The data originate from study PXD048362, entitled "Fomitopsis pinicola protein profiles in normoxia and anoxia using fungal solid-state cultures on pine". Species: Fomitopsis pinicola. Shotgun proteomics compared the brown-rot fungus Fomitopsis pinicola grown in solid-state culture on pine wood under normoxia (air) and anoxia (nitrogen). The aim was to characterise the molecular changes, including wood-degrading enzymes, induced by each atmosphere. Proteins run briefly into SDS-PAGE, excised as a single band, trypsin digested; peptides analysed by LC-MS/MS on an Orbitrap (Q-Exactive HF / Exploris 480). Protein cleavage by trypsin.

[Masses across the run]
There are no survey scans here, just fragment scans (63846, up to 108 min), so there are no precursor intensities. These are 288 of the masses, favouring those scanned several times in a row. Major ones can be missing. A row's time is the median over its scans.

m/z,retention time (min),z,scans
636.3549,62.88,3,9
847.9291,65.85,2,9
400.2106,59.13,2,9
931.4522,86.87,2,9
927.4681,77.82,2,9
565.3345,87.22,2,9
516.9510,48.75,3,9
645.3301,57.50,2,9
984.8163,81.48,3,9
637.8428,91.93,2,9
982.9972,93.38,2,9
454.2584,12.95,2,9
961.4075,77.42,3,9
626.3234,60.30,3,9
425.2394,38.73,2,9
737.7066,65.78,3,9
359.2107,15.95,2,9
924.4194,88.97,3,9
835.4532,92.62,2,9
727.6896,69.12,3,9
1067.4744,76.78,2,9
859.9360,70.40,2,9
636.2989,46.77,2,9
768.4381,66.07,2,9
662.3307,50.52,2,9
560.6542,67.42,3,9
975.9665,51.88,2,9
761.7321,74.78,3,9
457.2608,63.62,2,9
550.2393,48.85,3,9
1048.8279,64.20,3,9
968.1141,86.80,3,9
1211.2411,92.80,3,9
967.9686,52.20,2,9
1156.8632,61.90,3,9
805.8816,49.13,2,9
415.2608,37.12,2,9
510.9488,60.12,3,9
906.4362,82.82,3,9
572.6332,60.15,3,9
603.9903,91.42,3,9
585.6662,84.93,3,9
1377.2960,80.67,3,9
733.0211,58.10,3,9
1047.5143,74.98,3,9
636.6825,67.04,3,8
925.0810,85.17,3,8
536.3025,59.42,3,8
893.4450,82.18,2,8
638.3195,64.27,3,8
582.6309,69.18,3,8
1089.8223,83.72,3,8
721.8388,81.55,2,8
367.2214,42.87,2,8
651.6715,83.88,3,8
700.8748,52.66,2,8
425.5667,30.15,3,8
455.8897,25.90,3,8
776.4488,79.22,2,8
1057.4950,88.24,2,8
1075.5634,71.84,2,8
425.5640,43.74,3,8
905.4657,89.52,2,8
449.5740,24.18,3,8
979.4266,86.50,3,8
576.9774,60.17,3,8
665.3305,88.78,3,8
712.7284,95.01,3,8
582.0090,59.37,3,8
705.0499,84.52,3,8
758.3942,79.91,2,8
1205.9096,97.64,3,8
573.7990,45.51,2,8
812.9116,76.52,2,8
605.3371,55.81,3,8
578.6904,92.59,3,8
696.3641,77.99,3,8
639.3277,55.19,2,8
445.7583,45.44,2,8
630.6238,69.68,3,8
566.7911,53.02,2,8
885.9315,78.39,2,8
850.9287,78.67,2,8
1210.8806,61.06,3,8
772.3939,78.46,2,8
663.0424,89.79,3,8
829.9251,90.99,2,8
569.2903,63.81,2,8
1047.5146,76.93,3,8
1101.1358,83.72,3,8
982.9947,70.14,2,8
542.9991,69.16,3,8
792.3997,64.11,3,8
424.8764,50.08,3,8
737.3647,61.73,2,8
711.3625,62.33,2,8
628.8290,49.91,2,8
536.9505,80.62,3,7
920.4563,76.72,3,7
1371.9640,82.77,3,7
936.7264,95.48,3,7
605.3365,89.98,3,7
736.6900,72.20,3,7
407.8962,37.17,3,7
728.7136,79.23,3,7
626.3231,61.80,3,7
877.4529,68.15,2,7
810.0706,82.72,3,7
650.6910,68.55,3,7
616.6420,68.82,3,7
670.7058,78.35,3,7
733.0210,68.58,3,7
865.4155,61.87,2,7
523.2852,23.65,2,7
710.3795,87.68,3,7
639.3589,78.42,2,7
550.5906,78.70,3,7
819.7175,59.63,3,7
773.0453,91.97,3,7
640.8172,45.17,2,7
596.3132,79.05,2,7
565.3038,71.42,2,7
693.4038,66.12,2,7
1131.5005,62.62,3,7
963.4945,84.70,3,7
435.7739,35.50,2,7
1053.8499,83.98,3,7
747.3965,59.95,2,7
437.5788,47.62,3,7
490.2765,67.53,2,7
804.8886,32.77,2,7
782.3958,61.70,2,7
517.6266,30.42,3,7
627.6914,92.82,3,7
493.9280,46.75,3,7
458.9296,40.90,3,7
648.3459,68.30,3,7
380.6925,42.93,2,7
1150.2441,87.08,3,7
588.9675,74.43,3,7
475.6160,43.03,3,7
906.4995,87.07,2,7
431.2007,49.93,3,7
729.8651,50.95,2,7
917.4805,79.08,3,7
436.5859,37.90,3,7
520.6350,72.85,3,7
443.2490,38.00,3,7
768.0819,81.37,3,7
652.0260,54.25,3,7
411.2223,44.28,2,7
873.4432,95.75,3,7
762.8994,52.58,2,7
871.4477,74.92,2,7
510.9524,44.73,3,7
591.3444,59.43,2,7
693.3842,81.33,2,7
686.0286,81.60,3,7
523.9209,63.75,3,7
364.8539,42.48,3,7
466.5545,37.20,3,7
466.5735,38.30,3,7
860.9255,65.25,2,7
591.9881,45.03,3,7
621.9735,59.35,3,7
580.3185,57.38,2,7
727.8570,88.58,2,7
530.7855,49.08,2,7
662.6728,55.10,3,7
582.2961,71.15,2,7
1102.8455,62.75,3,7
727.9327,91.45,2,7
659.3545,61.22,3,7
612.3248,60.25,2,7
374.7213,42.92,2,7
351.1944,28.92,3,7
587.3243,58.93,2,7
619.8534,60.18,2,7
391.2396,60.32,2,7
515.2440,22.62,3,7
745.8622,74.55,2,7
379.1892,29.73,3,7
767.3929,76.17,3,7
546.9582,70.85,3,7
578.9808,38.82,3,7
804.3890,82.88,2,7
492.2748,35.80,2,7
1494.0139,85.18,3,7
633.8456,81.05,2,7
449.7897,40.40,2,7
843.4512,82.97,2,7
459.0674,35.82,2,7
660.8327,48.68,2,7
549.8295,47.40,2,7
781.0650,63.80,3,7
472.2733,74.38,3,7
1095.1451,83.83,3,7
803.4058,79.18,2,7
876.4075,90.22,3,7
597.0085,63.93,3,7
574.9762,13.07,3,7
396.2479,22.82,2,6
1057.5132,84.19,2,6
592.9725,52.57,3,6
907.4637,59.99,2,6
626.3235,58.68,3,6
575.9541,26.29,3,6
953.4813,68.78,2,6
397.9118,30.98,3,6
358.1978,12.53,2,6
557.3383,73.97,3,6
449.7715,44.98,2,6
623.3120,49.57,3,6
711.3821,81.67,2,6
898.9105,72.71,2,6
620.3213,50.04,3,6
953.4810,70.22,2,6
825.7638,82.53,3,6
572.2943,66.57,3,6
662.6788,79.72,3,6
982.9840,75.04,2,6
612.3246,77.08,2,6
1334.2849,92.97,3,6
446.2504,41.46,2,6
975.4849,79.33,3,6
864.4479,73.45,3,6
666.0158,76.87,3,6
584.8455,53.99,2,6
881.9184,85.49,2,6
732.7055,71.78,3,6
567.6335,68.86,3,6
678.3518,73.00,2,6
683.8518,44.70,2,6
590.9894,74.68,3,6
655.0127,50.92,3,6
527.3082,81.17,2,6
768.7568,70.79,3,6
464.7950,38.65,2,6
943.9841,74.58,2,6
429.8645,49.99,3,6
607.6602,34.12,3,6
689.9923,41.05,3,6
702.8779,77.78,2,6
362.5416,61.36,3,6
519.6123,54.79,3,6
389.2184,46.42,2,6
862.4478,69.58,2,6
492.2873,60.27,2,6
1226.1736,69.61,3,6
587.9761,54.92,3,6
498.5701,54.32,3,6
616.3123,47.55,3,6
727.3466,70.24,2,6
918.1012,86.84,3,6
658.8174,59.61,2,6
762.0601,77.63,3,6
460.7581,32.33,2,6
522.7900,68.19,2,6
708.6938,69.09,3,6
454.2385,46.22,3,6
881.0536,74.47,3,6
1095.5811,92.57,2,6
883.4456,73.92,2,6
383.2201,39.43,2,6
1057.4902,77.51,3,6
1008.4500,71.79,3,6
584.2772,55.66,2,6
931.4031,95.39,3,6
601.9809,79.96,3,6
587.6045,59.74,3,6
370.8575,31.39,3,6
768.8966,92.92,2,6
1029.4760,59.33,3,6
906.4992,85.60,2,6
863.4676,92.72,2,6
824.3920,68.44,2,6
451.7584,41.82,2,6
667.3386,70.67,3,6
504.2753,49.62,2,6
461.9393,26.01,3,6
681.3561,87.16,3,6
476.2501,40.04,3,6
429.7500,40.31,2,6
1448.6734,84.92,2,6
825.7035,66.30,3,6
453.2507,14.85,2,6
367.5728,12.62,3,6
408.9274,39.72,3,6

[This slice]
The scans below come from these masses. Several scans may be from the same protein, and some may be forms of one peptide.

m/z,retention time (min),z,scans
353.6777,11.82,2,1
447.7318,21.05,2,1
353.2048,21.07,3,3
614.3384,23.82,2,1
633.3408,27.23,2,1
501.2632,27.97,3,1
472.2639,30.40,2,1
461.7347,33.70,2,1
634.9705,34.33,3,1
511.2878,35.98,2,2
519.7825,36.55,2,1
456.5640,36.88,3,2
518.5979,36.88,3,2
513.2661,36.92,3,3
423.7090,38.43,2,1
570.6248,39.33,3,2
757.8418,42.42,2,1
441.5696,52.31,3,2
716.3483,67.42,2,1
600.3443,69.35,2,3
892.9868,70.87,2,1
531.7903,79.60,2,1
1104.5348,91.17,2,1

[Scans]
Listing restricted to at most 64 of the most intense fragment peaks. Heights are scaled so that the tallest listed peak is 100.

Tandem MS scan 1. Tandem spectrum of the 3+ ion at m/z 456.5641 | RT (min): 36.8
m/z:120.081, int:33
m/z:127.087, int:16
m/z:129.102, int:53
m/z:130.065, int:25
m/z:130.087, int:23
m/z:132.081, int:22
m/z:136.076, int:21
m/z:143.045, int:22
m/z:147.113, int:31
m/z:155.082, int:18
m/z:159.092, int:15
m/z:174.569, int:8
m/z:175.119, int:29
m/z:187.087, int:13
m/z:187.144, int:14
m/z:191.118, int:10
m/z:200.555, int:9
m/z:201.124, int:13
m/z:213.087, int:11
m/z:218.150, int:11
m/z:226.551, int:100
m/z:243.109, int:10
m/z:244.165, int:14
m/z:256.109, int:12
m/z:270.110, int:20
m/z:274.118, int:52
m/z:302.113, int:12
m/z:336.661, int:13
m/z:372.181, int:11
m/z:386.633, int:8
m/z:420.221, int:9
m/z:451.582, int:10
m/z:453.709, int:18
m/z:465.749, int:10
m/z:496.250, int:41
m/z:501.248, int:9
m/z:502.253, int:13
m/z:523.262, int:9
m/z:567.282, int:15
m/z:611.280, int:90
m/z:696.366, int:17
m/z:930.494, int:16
Call: PGPDAPHAYMLAK [very strong, 98%]
Protein: Major royal jelly protein (FOMPIDRAFT_1033401, S8F620, Fomitopsis schrenkii)
Identified fragments:
* 129.102 = y1-18
* 147.113 = y1
* 130.087 = y1-17
* 136.076 = immonium Y
* 270.110 = GPD internal
* 155.082 = b2
* 453.709 = b9^2
* 696.366 = y6
* 127.087 = a2
* 930.494 = y8
* 336.661 = b7^2
* 201.124 = y2-17
* 218.150 = y2
* 372.181 = b8^2
* 465.749 = y8^2

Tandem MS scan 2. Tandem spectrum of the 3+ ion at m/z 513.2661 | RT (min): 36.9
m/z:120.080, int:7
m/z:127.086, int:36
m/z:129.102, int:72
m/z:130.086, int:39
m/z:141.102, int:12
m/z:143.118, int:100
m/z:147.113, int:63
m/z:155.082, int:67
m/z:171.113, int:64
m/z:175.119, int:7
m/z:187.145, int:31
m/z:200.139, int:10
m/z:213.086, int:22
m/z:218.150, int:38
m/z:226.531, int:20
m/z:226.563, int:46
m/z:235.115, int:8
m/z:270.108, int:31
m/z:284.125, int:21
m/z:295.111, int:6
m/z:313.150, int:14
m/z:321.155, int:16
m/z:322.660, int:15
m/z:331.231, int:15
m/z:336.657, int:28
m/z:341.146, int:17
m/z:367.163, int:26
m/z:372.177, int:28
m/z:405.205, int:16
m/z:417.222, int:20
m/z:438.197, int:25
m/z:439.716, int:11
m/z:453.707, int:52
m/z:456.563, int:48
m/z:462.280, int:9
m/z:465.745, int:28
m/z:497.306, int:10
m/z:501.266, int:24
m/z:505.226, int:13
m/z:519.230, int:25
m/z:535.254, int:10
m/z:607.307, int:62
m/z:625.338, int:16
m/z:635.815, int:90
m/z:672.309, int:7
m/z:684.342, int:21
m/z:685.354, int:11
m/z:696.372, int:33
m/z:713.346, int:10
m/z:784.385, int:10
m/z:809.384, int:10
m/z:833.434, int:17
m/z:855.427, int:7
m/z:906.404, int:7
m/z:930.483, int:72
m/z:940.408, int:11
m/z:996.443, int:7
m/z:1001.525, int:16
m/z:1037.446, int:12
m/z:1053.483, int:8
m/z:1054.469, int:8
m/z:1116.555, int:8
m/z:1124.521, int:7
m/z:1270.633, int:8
Against scan 1, the neutral mass is about 170.11 Da heavier. The peaks in common include scan 1's y1, y2, y6, y8 and y8^2.
Call: VAPGPDAPHAYMLAK [very strong, 99%]
Protein: Major royal jelly protein (FOMPIDRAFT_1033401, S8F620, Fomitopsis schrenkii)
Identified fragments:
* 143.118 = a2
* 635.815 = y12^2
* 930.483 = y8
* 129.102 = y1-18
* 155.082 = PG internal
* 171.113 = b2
* 147.113 = y1
* 607.307 = y11^2
* 456.563 = y13^3
* 130.086 = y1-17
* 218.150 = y2
* 127.086 = PG-28 internal
* 696.372 = y6
* 270.108 = GPD internal
* 465.745 = y8^2
* 367.163 = PGPD internal
* 438.197 = PGPDA internal
* 501.266 = y9^2
* 213.086 = PD internal
* 284.125 = PDA internal
* 684.342 = y13^2
* 417.222 = y7^2
* 341.146 = GPDA internal
* 833.434 = y7
* 1001.525 = y9
* 625.338 = y5
* 331.231 = y3
* 713.346 = PHAYML internal
* 200.139 = y2-18
* 535.254 = PGPDAP internal
* 462.280 = y4
* 1116.555 = y10
* 1270.633 = y12
* 295.111 = YM internal

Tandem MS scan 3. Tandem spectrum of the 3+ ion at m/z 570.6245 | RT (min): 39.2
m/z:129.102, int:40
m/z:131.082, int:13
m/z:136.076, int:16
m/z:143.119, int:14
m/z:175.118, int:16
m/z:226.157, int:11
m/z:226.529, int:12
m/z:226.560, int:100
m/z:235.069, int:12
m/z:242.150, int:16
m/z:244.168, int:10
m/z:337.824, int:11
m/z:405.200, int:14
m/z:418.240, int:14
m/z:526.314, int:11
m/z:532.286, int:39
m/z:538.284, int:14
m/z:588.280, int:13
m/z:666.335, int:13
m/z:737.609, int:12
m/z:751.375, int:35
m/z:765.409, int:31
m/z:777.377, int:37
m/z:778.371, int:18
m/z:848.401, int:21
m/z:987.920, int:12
Call: VGIMHVGAPAGGMNAATR [strong, 90%]
Protein: ATP-dependent 6-phosphofructokinase (FOMPIDRAFT_1026181, S8DTB5, Fomitopsis schrenkii)
Identified fragments:
* 129.102 = a2
* 532.286 = y5
* 777.377 = y8
* 765.409 = b8
* 848.401 = y9
* 175.118 = y1
* 538.284 = b5
* 418.240 = y4

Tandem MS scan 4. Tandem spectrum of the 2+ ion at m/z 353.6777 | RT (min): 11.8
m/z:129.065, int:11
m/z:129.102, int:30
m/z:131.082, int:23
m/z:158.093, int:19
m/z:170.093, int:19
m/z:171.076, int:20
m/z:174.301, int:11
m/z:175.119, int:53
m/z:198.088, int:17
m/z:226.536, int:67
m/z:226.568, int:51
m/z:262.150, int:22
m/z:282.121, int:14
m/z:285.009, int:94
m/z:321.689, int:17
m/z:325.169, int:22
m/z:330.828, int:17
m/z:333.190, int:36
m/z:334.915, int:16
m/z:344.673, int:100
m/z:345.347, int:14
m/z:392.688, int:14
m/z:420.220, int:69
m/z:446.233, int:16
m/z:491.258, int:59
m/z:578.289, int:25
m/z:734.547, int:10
Call: QSASASR [very strong, 99%]
Protein: ATP-dependent 6-phosphofructokinase (FOMPIDRAFT_1026181, S8DTB5, Fomitopsis schrenkii)
Identified fragments:
* 344.673 = p-18^2
* 420.220 = y4
* 491.258 = y5
* 175.119 = y1
* 333.190 = y3
* 578.289 = y6
* 262.150 = y2
* 158.093 = y1-17
* 198.088 = b2-18

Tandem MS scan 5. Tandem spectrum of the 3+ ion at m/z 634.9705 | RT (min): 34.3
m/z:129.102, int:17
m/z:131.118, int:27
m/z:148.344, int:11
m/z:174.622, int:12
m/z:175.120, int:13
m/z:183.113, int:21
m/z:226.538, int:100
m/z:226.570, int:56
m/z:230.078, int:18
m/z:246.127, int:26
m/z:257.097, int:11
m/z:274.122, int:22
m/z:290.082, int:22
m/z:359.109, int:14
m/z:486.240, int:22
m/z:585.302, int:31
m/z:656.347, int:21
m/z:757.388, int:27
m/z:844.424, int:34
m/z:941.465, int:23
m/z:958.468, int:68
Call: IC[+57.0215]ESIDNINSTAVSHSR [very strong, 99%]
Protein: ATP-dependent 6-phosphofructokinase (FOMPIDRAFT_1026181, S8DTB5, Fomitopsis schrenkii)
Identified fragments:
* 958.468 = y9
* 844.424 = y8
* 585.302 = y5
* 757.388 = y7
* 246.127 = a2
* 290.082 = C[+57.0215]E internal
* 486.240 = y4
* 274.122 = b2
* 656.347 = y6
* 230.078 = DN internal
* 175.120 = y1

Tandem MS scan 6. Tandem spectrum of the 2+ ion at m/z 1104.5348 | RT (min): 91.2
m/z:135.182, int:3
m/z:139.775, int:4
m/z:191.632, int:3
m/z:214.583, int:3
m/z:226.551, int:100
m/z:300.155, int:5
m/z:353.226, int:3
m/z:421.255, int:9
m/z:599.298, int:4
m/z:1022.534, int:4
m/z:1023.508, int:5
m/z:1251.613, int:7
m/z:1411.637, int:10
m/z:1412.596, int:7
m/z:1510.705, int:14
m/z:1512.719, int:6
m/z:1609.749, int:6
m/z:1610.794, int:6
Call: EGIDALVVC[+57.0215]GGDGSLTGADVFR [strong, 90%]
Protein: ATP-dependent 6-phosphofructokinase (FOMPIDRAFT_1026181, S8DTB5, Fomitopsis schrenkii)
Identified fragments:
* 1510.705 = y15
* 1411.637 = y14
* 421.255 = y3
* 1251.613 = y13
* 1609.749 = y16
* 300.155 = b3
* 1022.534 = y10
* 599.298 = b6

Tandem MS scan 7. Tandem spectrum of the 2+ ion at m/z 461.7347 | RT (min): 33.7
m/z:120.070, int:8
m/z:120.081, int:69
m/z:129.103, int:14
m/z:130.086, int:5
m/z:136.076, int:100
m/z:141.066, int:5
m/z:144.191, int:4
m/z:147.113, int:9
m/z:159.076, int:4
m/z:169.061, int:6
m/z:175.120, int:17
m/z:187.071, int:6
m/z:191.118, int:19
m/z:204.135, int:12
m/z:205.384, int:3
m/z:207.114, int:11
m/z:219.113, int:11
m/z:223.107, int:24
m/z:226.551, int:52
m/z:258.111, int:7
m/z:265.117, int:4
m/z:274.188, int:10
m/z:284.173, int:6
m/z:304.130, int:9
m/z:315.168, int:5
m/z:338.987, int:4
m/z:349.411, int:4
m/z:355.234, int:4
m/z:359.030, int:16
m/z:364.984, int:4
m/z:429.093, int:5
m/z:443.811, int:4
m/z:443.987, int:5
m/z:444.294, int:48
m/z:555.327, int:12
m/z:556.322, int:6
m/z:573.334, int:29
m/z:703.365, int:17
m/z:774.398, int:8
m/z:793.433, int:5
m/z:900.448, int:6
Call: EGYEGLVR [very strong, 99%]
Protein: ATP-dependent 6-phosphofructokinase (FOMPIDRAFT_1026181, S8DTB5, Fomitopsis schrenkii)
Identified fragments:
* 136.076 = immonium Y
* 444.294 = y4
* 573.334 = y5
* 175.120 = y1
* 555.327 = y5-18
* 274.188 = y2
* 169.061 = b2-18
* 187.071 = b2
* 159.076 = a2

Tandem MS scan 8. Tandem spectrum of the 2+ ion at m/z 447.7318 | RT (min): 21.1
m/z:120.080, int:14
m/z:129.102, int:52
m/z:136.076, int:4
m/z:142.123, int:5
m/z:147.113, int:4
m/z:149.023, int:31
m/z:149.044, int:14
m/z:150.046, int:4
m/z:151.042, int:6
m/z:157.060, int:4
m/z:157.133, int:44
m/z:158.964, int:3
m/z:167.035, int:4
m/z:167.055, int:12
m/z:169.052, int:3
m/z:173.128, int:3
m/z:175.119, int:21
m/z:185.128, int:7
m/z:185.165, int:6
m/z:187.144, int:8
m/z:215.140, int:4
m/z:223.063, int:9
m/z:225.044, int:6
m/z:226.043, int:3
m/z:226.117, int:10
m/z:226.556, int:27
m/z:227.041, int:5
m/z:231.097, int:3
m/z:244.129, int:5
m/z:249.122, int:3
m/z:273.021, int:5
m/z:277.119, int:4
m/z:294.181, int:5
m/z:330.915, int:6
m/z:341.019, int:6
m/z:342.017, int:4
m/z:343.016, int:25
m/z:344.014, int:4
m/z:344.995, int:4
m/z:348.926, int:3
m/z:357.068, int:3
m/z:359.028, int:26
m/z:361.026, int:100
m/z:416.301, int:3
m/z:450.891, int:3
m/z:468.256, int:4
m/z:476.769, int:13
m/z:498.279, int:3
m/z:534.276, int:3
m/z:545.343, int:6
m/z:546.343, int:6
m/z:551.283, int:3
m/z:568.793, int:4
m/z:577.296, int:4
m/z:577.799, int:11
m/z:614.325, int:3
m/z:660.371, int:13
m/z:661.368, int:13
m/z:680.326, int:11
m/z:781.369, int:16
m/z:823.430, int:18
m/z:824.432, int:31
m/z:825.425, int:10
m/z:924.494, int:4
Call: ITEEQFK [strong, 90%]
Protein: ATP-dependent 6-phosphofructokinase (FOMPIDRAFT_1026181, S8DTB5, Fomitopsis schrenkii)
Identified fragments:
* 129.102 = y1-18
* 781.369 = y6
* 120.080 = immonium F
* 680.326 = y5
* 187.144 = a2
* 294.181 = y2
* 147.113 = y1
* 215.140 = b2
* 551.283 = y4
Another precursor seems to contribute: ALSDKYDELKR (3+), giving y1 175.119, b2 185.128, y3 416.301, y4 545.343, y5 660.371, y6 823.430

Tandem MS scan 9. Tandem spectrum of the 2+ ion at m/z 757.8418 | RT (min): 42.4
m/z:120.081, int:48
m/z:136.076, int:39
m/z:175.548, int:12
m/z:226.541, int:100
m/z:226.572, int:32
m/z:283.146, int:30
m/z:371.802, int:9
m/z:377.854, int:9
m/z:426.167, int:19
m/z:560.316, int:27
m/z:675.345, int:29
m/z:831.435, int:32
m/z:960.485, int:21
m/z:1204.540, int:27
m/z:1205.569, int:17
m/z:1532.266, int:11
Call: FYDEEGVDAGGVTR [strong, 90%]
Protein: HECT-type E3 ubiquitin transferase (FOMPIDRAFT_1045646, S8EIH5, Fomitopsis schrenkii)
Identified fragments:
* 120.081 = immonium F
* 136.076 = immonium Y
* 831.435 = y9
* 283.146 = a2
* 675.345 = y7
* 1204.540 = y12
* 560.316 = y6
* 960.485 = y10
* 426.167 = b3

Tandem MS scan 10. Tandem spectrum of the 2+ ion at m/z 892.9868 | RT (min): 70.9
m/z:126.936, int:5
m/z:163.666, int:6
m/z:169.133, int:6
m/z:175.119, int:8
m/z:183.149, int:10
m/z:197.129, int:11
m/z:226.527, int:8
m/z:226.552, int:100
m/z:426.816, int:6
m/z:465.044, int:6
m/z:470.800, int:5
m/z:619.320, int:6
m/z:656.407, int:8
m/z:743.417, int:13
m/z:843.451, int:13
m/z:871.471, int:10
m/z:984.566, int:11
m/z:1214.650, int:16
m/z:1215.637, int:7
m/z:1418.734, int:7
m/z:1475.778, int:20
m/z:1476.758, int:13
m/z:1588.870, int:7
Call: VPLGGFTELQGVQGVQR [very strong, 99%]
Protein: HECT-type E3 ubiquitin transferase (FOMPIDRAFT_1045646, S8EIH5, Fomitopsis schrenkii)
Identified fragments:
* 1475.778 = y14
* 1214.650 = y11
* 843.451 = y16^2
* 743.417 = y7
* 197.129 = b2
* 984.566 = y9
* 871.471 = y8
* 175.119 = y1
* 1588.870 = y15
* 1418.734 = y13
* 169.133 = a2

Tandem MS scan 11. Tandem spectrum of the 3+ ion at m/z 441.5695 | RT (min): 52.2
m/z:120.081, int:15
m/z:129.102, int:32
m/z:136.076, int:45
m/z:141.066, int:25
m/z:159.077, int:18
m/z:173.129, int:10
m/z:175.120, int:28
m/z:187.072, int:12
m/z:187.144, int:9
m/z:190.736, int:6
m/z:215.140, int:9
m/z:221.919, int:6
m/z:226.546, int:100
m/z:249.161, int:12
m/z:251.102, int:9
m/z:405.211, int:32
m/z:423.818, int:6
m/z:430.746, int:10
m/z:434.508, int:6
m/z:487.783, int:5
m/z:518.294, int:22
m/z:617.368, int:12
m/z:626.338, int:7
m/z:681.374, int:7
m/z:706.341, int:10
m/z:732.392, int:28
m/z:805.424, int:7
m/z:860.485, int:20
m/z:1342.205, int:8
Call: ADYIKDVLTER [very strong, 99%]
Protein: ATP-dependent 6-phosphofructokinase (FOMPIDRAFT_1026181, S8DTB5, Fomitopsis schrenkii)
Identified fragments:
* 136.076 = immonium Y
* 405.211 = y3
* 175.120 = y1
* 732.392 = y6
* 518.294 = y4
* 860.485 = y7
* 159.077 = a2
* 187.072 = b2
* 617.368 = y5
* 706.341 = b6
* 430.746 = y7^2
* 187.144 = LT-28 internal
* 215.140 = LT internal
* 626.338 = y10^2
* 805.424 = b7

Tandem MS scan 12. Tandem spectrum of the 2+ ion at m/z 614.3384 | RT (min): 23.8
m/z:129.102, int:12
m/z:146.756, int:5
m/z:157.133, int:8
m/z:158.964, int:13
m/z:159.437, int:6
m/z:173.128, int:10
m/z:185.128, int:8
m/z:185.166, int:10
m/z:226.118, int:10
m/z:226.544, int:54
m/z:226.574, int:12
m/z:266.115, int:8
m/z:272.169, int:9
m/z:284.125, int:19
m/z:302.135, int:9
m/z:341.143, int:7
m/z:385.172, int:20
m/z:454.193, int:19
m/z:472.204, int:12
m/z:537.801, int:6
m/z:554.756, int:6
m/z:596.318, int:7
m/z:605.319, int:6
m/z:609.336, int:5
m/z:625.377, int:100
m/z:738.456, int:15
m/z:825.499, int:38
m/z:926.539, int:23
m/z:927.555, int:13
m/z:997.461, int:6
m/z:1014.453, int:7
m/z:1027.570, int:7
Call: [+42.0106]-ASTTSLPQKPR [very strong, 99%]
Protein: ATP-dependent 6-phosphofructokinase (FOMPIDRAFT_1026181, S8DTB5, Fomitopsis schrenkii)
Identified fragments:
* 625.377 = y5
* 825.499 = y7
* 926.539 = y8
* 385.172 = b4-18
* 284.125 = b3-18
* 738.456 = y6
* 472.204 = b5-18
* 226.118 = PQ internal
* 272.169 = y2
* 302.135 = b3
* 1027.570 = y9

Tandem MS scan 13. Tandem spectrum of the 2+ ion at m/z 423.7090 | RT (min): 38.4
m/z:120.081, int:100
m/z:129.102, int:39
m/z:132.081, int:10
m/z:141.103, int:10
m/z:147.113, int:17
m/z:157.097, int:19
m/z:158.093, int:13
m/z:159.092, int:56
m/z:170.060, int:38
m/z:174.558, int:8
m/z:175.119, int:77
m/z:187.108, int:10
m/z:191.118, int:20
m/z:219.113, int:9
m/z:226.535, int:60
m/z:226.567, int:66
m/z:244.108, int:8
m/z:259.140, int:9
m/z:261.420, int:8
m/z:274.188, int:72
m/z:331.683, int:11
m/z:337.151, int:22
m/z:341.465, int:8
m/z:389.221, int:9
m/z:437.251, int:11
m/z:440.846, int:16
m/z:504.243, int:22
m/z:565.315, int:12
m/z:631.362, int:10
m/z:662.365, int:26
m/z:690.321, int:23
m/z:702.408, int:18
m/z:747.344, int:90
Call: VGWDDVR [very strong, 99%]
Protein: ATP-dependent 6-phosphofructokinase (FOMPIDRAFT_1026181, S8DTB5, Fomitopsis schrenkii)
Identified fragments:
* 747.344 = y6
* 175.119 = y1
* 274.188 = y2
* 159.092 = immonium W
* 129.102 = a2
* 690.321 = y5
* 337.151 = y5-17^2
* 504.243 = y4
* 157.097 = b2
* 158.093 = y1-17
* 244.108 = y4-17^2

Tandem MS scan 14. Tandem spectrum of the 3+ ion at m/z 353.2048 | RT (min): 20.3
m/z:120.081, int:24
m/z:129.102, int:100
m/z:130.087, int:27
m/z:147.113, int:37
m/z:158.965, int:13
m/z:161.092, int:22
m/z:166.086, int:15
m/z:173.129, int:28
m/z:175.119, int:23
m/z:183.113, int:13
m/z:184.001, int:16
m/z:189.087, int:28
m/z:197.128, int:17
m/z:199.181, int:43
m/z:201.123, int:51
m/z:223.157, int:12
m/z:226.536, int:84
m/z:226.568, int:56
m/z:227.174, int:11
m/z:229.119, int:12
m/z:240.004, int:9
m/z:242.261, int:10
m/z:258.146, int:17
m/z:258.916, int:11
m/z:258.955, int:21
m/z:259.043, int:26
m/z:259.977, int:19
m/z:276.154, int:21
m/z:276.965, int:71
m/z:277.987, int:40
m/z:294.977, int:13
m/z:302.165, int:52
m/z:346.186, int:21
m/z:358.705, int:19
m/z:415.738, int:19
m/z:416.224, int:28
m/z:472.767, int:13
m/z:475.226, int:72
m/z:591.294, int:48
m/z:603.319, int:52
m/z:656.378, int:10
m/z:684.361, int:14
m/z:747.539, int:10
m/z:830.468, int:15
Call: IIDLKENGR [very strong, 99%]
Protein: HECT-type E3 ubiquitin transferase (FOMPIDRAFT_1045646, S8EIH5, Fomitopsis schrenkii)
Identified fragments:
* 475.226 = y4
* 603.319 = y5
* 302.165 = y5^2
* 199.181 = a2
* 416.224 = y7^2
* 175.119 = y1
* 346.186 = y3
* 358.705 = y6^2
* 472.767 = y8^2
* 227.174 = b2

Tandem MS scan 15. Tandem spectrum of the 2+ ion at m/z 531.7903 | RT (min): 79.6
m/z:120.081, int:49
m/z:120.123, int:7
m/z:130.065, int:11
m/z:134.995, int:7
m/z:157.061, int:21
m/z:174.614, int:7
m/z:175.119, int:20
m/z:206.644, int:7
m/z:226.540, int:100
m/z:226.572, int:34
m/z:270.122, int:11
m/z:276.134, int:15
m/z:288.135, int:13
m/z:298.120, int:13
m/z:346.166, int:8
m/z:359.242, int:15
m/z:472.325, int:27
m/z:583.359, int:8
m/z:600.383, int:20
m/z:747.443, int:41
Call: EWFQILAR [very strong, 99%]
Protein: HECT-type E3 ubiquitin transferase (FOMPIDRAFT_1045646, S8EIH5, Fomitopsis schrenkii)
Identified fragments:
* 120.081 = immonium F
* 747.443 = y6
* 472.325 = y4
* 600.383 = y5
* 175.119 = y1
* 359.242 = y3
* 276.134 = FQ internal
* 298.120 = b2-18
* 288.135 = a2
* 583.359 = y5-17

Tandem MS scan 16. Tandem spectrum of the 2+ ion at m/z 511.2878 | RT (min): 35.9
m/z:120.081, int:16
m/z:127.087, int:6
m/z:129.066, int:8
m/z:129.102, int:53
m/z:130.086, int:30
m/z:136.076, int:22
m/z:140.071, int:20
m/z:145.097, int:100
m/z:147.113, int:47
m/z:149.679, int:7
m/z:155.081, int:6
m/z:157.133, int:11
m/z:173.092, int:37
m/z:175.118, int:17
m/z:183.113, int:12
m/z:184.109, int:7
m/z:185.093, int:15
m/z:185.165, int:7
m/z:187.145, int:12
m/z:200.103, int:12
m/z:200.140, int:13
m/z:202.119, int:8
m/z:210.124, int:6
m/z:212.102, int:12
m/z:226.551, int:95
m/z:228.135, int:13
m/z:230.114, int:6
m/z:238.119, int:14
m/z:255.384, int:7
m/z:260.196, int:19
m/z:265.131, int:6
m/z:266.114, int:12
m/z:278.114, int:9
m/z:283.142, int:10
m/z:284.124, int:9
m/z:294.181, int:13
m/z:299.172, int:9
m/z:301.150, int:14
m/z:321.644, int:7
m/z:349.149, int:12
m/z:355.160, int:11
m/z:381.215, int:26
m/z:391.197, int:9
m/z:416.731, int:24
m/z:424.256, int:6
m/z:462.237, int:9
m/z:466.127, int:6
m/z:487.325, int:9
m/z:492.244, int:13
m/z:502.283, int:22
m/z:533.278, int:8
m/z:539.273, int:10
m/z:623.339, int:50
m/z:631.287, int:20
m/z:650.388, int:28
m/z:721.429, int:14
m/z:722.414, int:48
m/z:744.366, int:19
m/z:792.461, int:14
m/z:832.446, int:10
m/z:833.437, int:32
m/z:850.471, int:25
Call: QTAAYNLIK [very strong, 99%]
Protein: ATP-dependent 6-phosphofructokinase (FOMPIDRAFT_1026181, S8DTB5, Fomitopsis schrenkii)
Identified fragments:
* 129.102 = y1-18
* 147.113 = y1
* 130.086 = y1-17
* 650.388 = y5
* 136.076 = immonium Y
* 502.283 = p-18^2
* 631.287 = b6-18
* 744.366 = b7-18
* 260.196 = y2
* 301.150 = b3
* 792.461 = y7
* 721.429 = y6
* 212.102 = b2-18
* 349.149 = AYN internal
* 355.160 = b4-17
* 283.142 = b3-18
* 487.325 = y4
* 391.197 = YNL internal
* 284.124 = b3-17
* 462.237 = AYNL internal
* 202.119 = a2
* 230.114 = b2
Another precursor seems to contribute: TAQVIESFK (2+), giving b2 173.092, y2 294.181, y3 381.215, y5 623.339, y6 722.414, y7 850.471

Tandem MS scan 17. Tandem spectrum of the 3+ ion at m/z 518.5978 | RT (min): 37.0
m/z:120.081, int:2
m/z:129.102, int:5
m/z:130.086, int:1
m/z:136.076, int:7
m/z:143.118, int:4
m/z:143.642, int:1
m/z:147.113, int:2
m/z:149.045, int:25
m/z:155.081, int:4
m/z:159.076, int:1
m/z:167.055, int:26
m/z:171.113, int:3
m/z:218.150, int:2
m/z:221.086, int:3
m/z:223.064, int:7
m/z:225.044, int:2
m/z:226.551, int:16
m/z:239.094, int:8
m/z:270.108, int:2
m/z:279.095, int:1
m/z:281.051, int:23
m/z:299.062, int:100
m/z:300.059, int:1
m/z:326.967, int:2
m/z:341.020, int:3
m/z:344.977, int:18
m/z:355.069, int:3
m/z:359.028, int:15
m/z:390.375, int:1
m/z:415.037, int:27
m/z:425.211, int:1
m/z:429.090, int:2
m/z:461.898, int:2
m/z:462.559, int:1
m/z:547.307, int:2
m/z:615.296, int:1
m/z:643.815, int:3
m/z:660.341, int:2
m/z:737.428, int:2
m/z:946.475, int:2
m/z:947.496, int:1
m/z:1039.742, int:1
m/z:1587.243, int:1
Relative to scan 2, the neutral mass is about 16.00 Da heavier. Recurring here: that scan's b2, y1 and y2. Moved by the same mass, divided by the ion's charge: that scan's y7^2 to 425.211, y8 to 946.475, y11^2 to 615.296, y12^2 to 643.815, y13^3 to 461.898.
Call: VAPGPDAPHAYM[+15.9949]LAK [strong, 90%]
Protein: Major royal jelly protein (FOMPIDRAFT_1033401, S8F620, Fomitopsis schrenkii)
Identified fragments:
* 136.076 = immonium Y
* 129.102 = y1-18
* 143.118 = a2
* 643.815 = y12^2
* 171.113 = b2
* 461.898 = y13^3
* 147.113 = y1
* 218.150 = y2
* 946.475 = y8
* 615.296 = y11^2
* 425.211 = y7^2
* 130.086 = y1-17

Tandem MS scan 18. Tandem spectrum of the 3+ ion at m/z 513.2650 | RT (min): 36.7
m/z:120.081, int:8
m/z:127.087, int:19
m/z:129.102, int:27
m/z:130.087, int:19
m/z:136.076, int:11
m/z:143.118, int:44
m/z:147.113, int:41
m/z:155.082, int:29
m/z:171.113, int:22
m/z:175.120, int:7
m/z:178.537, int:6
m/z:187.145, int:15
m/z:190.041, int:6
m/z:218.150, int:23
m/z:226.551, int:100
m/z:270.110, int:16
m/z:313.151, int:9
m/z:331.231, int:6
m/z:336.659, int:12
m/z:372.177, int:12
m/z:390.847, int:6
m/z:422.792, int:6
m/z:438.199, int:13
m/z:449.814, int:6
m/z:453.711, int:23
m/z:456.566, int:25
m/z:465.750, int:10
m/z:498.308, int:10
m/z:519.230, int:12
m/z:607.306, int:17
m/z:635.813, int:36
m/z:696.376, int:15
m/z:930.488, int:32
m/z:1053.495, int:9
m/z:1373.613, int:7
The same precursor as scan 2 and at about the same time. The peaks in common include that scan's y2, y3, y6, y8, y8^2, y11^2, y12^2 and y13^3.
Call: VAPGPDAPHAYMLAK [very strong, 99%]
Protein: Major royal jelly protein (FOMPIDRAFT_1033401, S8F620, Fomitopsis schrenkii)
Identified fragments:
* 143.118 = a2
* 147.113 = y1
* 635.813 = y12^2
* 930.488 = y8
* 155.082 = PG internal
* 129.102 = y1-18
* 456.566 = y13^3
* 218.150 = y2
* 171.113 = b2
* 127.087 = PG-28 internal
* 130.087 = y1-17
* 607.306 = y11^2
* 270.110 = GPD internal
* 696.376 = y6
* 438.199 = PGPDA internal
* 136.076 = immonium Y
* 465.750 = y8^2
* 331.231 = y3

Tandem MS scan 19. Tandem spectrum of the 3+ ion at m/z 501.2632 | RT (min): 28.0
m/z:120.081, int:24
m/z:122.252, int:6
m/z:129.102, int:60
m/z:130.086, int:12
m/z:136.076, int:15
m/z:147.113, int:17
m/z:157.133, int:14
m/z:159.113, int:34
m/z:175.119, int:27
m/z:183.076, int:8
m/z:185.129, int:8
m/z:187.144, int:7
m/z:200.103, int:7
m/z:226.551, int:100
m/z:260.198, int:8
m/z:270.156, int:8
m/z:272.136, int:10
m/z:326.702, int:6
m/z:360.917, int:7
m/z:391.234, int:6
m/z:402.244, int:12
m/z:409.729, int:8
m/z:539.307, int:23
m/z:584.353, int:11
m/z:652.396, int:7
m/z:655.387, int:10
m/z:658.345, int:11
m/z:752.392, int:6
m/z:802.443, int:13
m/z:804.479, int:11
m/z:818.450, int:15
Call: SVKEDGSFIHNLR [strong, 90%]
Protein: ATP-dependent 6-phosphofructokinase (FOMPIDRAFT_1026181, S8DTB5, Fomitopsis schrenkii)
Identified fragments:
* 159.113 = a2
* 175.119 = y1
* 120.081 = immonium F
* 539.307 = y4
* 402.244 = y3
* 658.345 = y11^2
* 270.156 = y4^2
* 652.396 = y5
* 326.702 = y5^2

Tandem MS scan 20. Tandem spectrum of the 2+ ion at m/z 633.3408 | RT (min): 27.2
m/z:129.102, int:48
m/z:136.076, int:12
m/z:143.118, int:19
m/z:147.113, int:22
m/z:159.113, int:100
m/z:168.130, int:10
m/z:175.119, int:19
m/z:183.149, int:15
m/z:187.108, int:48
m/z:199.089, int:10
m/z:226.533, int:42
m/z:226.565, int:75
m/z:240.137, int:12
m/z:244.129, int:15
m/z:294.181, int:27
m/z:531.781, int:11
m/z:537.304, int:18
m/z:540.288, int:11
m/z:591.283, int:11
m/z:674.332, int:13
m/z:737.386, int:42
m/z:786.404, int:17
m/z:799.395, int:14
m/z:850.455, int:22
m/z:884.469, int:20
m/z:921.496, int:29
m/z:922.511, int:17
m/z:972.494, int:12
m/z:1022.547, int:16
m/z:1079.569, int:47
Call: SVGTAIAEKDFK [very strong, 99%]
Protein: ATP-dependent 6-phosphofructokinase (FOMPIDRAFT_1026181, S8DTB5, Fomitopsis schrenkii)
Identified fragments:
* 159.113 = a2
* 129.102 = y1-18
* 187.108 = b2
* 1079.569 = y10
* 737.386 = y6
* 921.496 = y8
* 294.181 = y2
* 850.455 = y7
* 147.113 = y1
* 537.304 = y4
* 1022.547 = y9
* 244.129 = b3
* 972.494 = b10
* 540.288 = y10^2
* 531.781 = y10-17^2

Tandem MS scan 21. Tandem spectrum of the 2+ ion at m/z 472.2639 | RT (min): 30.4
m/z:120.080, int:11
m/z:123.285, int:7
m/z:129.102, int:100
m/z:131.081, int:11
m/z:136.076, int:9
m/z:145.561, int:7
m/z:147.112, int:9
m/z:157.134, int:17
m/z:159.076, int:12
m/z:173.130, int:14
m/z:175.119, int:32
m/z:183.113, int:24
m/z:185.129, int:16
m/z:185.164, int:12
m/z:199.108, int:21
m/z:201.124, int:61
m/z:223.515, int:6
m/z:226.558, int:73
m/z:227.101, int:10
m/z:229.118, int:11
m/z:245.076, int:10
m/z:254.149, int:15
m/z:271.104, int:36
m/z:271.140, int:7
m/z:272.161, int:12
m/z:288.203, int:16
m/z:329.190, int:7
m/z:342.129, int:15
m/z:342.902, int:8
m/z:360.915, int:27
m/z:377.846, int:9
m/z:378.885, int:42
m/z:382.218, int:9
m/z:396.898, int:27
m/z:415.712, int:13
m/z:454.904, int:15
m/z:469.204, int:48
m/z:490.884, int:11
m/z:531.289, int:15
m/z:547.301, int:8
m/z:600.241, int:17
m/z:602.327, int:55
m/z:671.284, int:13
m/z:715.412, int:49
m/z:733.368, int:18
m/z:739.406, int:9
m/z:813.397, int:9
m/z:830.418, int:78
Call: EVIANELR [very strong, 98%]
Protein: HECT-type E3 ubiquitin transferase (FOMPIDRAFT_1045646, S8EIH5, Fomitopsis schrenkii)
Identified fragments:
* 201.124 = a2
* 602.327 = y5
* 715.412 = y6
* 175.119 = y1
* 288.203 = y2
* 531.289 = y4
* 229.118 = b2
Another precursor seems to contribute: ASLAMPTHD (2+), giving b2 159.076, y2 271.104, b3 272.161, y4 469.204, y5 600.241, y6 671.284

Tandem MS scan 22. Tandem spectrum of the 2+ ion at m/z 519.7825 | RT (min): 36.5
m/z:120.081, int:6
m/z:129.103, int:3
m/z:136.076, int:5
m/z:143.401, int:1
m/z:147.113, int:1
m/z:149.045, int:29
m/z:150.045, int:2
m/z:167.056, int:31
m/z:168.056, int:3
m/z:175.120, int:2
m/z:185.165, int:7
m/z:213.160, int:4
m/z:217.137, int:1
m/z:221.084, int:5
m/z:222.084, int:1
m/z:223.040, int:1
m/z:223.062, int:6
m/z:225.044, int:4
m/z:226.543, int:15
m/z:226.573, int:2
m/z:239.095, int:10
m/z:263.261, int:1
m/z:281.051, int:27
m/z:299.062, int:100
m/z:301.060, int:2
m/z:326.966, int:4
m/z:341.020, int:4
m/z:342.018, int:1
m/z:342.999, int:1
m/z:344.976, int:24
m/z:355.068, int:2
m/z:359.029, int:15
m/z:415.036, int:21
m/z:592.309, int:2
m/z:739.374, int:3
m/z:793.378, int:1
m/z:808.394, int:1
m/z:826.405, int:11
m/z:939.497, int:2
Call: VLSFATGTSR [strong, 90%]
Protein: HECT-type E3 ubiquitin transferase (FOMPIDRAFT_1045646, S8EIH5, Fomitopsis schrenkii)
Identified fragments:
* 826.405 = y8
* 185.165 = a2
* 120.081 = immonium F
* 213.160 = b2
* 739.374 = y7
* 592.309 = y6
* 175.120 = y1
* 939.497 = y9
* 808.394 = y8-18

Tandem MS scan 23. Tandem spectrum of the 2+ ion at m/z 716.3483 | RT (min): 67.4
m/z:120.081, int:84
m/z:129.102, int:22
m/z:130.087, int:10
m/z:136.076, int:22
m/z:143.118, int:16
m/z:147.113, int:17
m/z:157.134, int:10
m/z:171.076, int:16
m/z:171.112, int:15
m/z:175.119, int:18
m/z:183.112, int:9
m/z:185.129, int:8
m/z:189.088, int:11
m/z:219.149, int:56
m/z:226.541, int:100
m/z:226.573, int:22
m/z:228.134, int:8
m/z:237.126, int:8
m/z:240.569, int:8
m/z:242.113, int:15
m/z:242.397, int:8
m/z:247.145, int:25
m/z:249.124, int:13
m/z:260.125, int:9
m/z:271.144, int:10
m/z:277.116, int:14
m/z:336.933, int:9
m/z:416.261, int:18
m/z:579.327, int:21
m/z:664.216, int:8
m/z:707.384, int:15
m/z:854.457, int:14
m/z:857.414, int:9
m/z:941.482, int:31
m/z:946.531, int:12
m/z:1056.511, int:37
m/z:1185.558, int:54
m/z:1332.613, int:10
Call: VFEDSFQYLQR [very strong, 99%]
Protein: HECT-type E3 ubiquitin transferase (FOMPIDRAFT_1045646, S8EIH5, Fomitopsis schrenkii)
Identified fragments:
* 120.081 = immonium F
* 219.149 = a2
* 1185.558 = y9
* 1056.511 = y8
* 941.482 = y7
* 247.145 = b2
* 136.076 = immonium Y
* 579.327 = y4
* 175.119 = y1
* 416.261 = y3
* 707.384 = y5
* 277.116 = FE internal
* 854.457 = y6
* 249.124 = FE-28 internal
* 1332.613 = y10

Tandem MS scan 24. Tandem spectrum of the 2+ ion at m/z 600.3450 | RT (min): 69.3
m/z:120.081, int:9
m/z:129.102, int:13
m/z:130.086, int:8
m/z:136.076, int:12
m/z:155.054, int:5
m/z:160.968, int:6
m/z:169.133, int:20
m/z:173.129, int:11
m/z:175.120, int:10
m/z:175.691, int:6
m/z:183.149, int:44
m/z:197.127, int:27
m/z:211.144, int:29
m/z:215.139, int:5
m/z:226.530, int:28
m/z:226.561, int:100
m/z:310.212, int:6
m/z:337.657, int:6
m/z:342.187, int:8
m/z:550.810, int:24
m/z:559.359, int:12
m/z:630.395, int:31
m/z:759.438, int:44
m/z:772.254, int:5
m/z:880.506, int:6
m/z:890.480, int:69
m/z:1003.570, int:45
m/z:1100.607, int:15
Call: VPLMEAVALTR [very strong, 99%]
Protein: ATP-dependent 6-phosphofructokinase (FOMPIDRAFT_1026181, S8DTB5, Fomitopsis schrenkii)
Identified fragments:
* 890.480 = y8
* 1003.570 = y9
* 183.149 = PL-28 internal
* 759.438 = y7
* 630.395 = y6
* 211.144 = PL internal
* 197.127 = b2
* 550.810 = y10^2
* 169.133 = a2
* 1100.607 = y10
* 559.359 = y5
* 175.120 = y1
* 342.187 = PLM internal
* 310.212 = b3
* 215.139 = LT internal

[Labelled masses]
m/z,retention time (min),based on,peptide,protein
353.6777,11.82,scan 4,QSASASR,ATP-dependent 6-phosphofructokinase (S8DTB5)
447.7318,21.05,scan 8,ITEEQFK,ATP-dependent 6-phosphofructokinase (S8DTB5)
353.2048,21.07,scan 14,IIDLKENGR,HECT-type E3 ubiquitin transferase (S8EIH5)
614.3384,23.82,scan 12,[+42.0106]-ASTTSLPQKPR,ATP-dependent 6-phosphofructokinase (S8DTB5)
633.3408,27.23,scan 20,SVGTAIAEKDFK,ATP-dependent 6-phosphofructokinase (S8DTB5)
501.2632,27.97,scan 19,SVKEDGSFIHNLR,ATP-dependent 6-phosphofructokinase (S8DTB5)
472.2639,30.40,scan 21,EVIANELR,HECT-type E3 ubiquitin transferase (S8EIH5)
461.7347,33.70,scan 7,EGYEGLVR,ATP-dependent 6-phosphofructokinase (S8DTB5)
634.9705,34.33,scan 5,IC[+57.0215]ESIDNINSTAVSHSR,ATP-dependent 6-phosphofructokinase (S8DTB5)
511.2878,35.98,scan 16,QTAAYNLIK,ATP-dependent 6-phosphofructokinase (S8DTB5)
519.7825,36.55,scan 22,VLSFATGTSR,HECT-type E3 ubiquitin transferase (S8EIH5)
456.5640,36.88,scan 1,PGPDAPHAYMLAK,Major royal jelly protein (S8F620)
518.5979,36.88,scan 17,VAPGPDAPHAYM[+15.9949]LAK,Major royal jelly protein (S8F620)
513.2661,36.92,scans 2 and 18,VAPGPDAPHAYMLAK,Major royal jelly protein (S8F620)
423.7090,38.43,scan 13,VGWDDVR,ATP-dependent 6-phosphofructokinase (S8DTB5)
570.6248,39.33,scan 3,VGIMHVGAPAGGMNAATR,ATP-dependent 6-phosphofructokinase (S8DTB5)
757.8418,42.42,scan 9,FYDEEGVDAGGVTR,HECT-type E3 ubiquitin transferase (S8EIH5)
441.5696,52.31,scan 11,ADYIKDVLTER,ATP-dependent 6-phosphofructokinase (S8DTB5)
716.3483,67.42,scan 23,VFEDSFQYLQR,HECT-type E3 ubiquitin transferase (S8EIH5)
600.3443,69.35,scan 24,VPLMEAVALTR,ATP-dependent 6-phosphofructokinase (S8DTB5)
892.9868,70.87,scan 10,VPLGGFTELQGVQGVQR,HECT-type E3 ubiquitin transferase (S8EIH5)
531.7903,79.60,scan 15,EWFQILAR,HECT-type E3 ubiquitin transferase (S8EIH5)
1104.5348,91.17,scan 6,EGIDALVVC[+57.0215]GGDGSLTGADVFR,ATP-dependent 6-phosphofructokinase (S8DTB5)

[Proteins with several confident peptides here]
- Scans 1, 2, 17 and 18: 2 peptides of Major royal jelly protein (FOMPIDRAFT_1033401, S8F620, Fomitopsis schrenkii). These scans cover residues 322-336 of its 423 residues.
- Scans 3, 4, 5, 6, 7, 8, 11, 12, 13, 16, 19, 20 and 24: 13 peptides of ATP-dependent 6-phosphofructokinase (FOMPIDRAFT_1026181, S8DTB5, Fomitopsis schrenkii). These scans cover residues 2-12, 50-57, 68-80, 108-114, 139-169, 185-191, 225-241, 317-327, 387-409, 446-463 and 601-607 of its 814 residues.
- Scans 9, 10, 14, 15, 21, 22 and 23: 7 peptides of HECT-type E3 ubiquitin transferase (FOMPIDRAFT_1045646, S8EIH5, Fomitopsis schrenkii). These scans cover residues 3082-3089, 3321-3331, 3346-3367, 3480-3488 and 3590-3616 of its 3668 residues.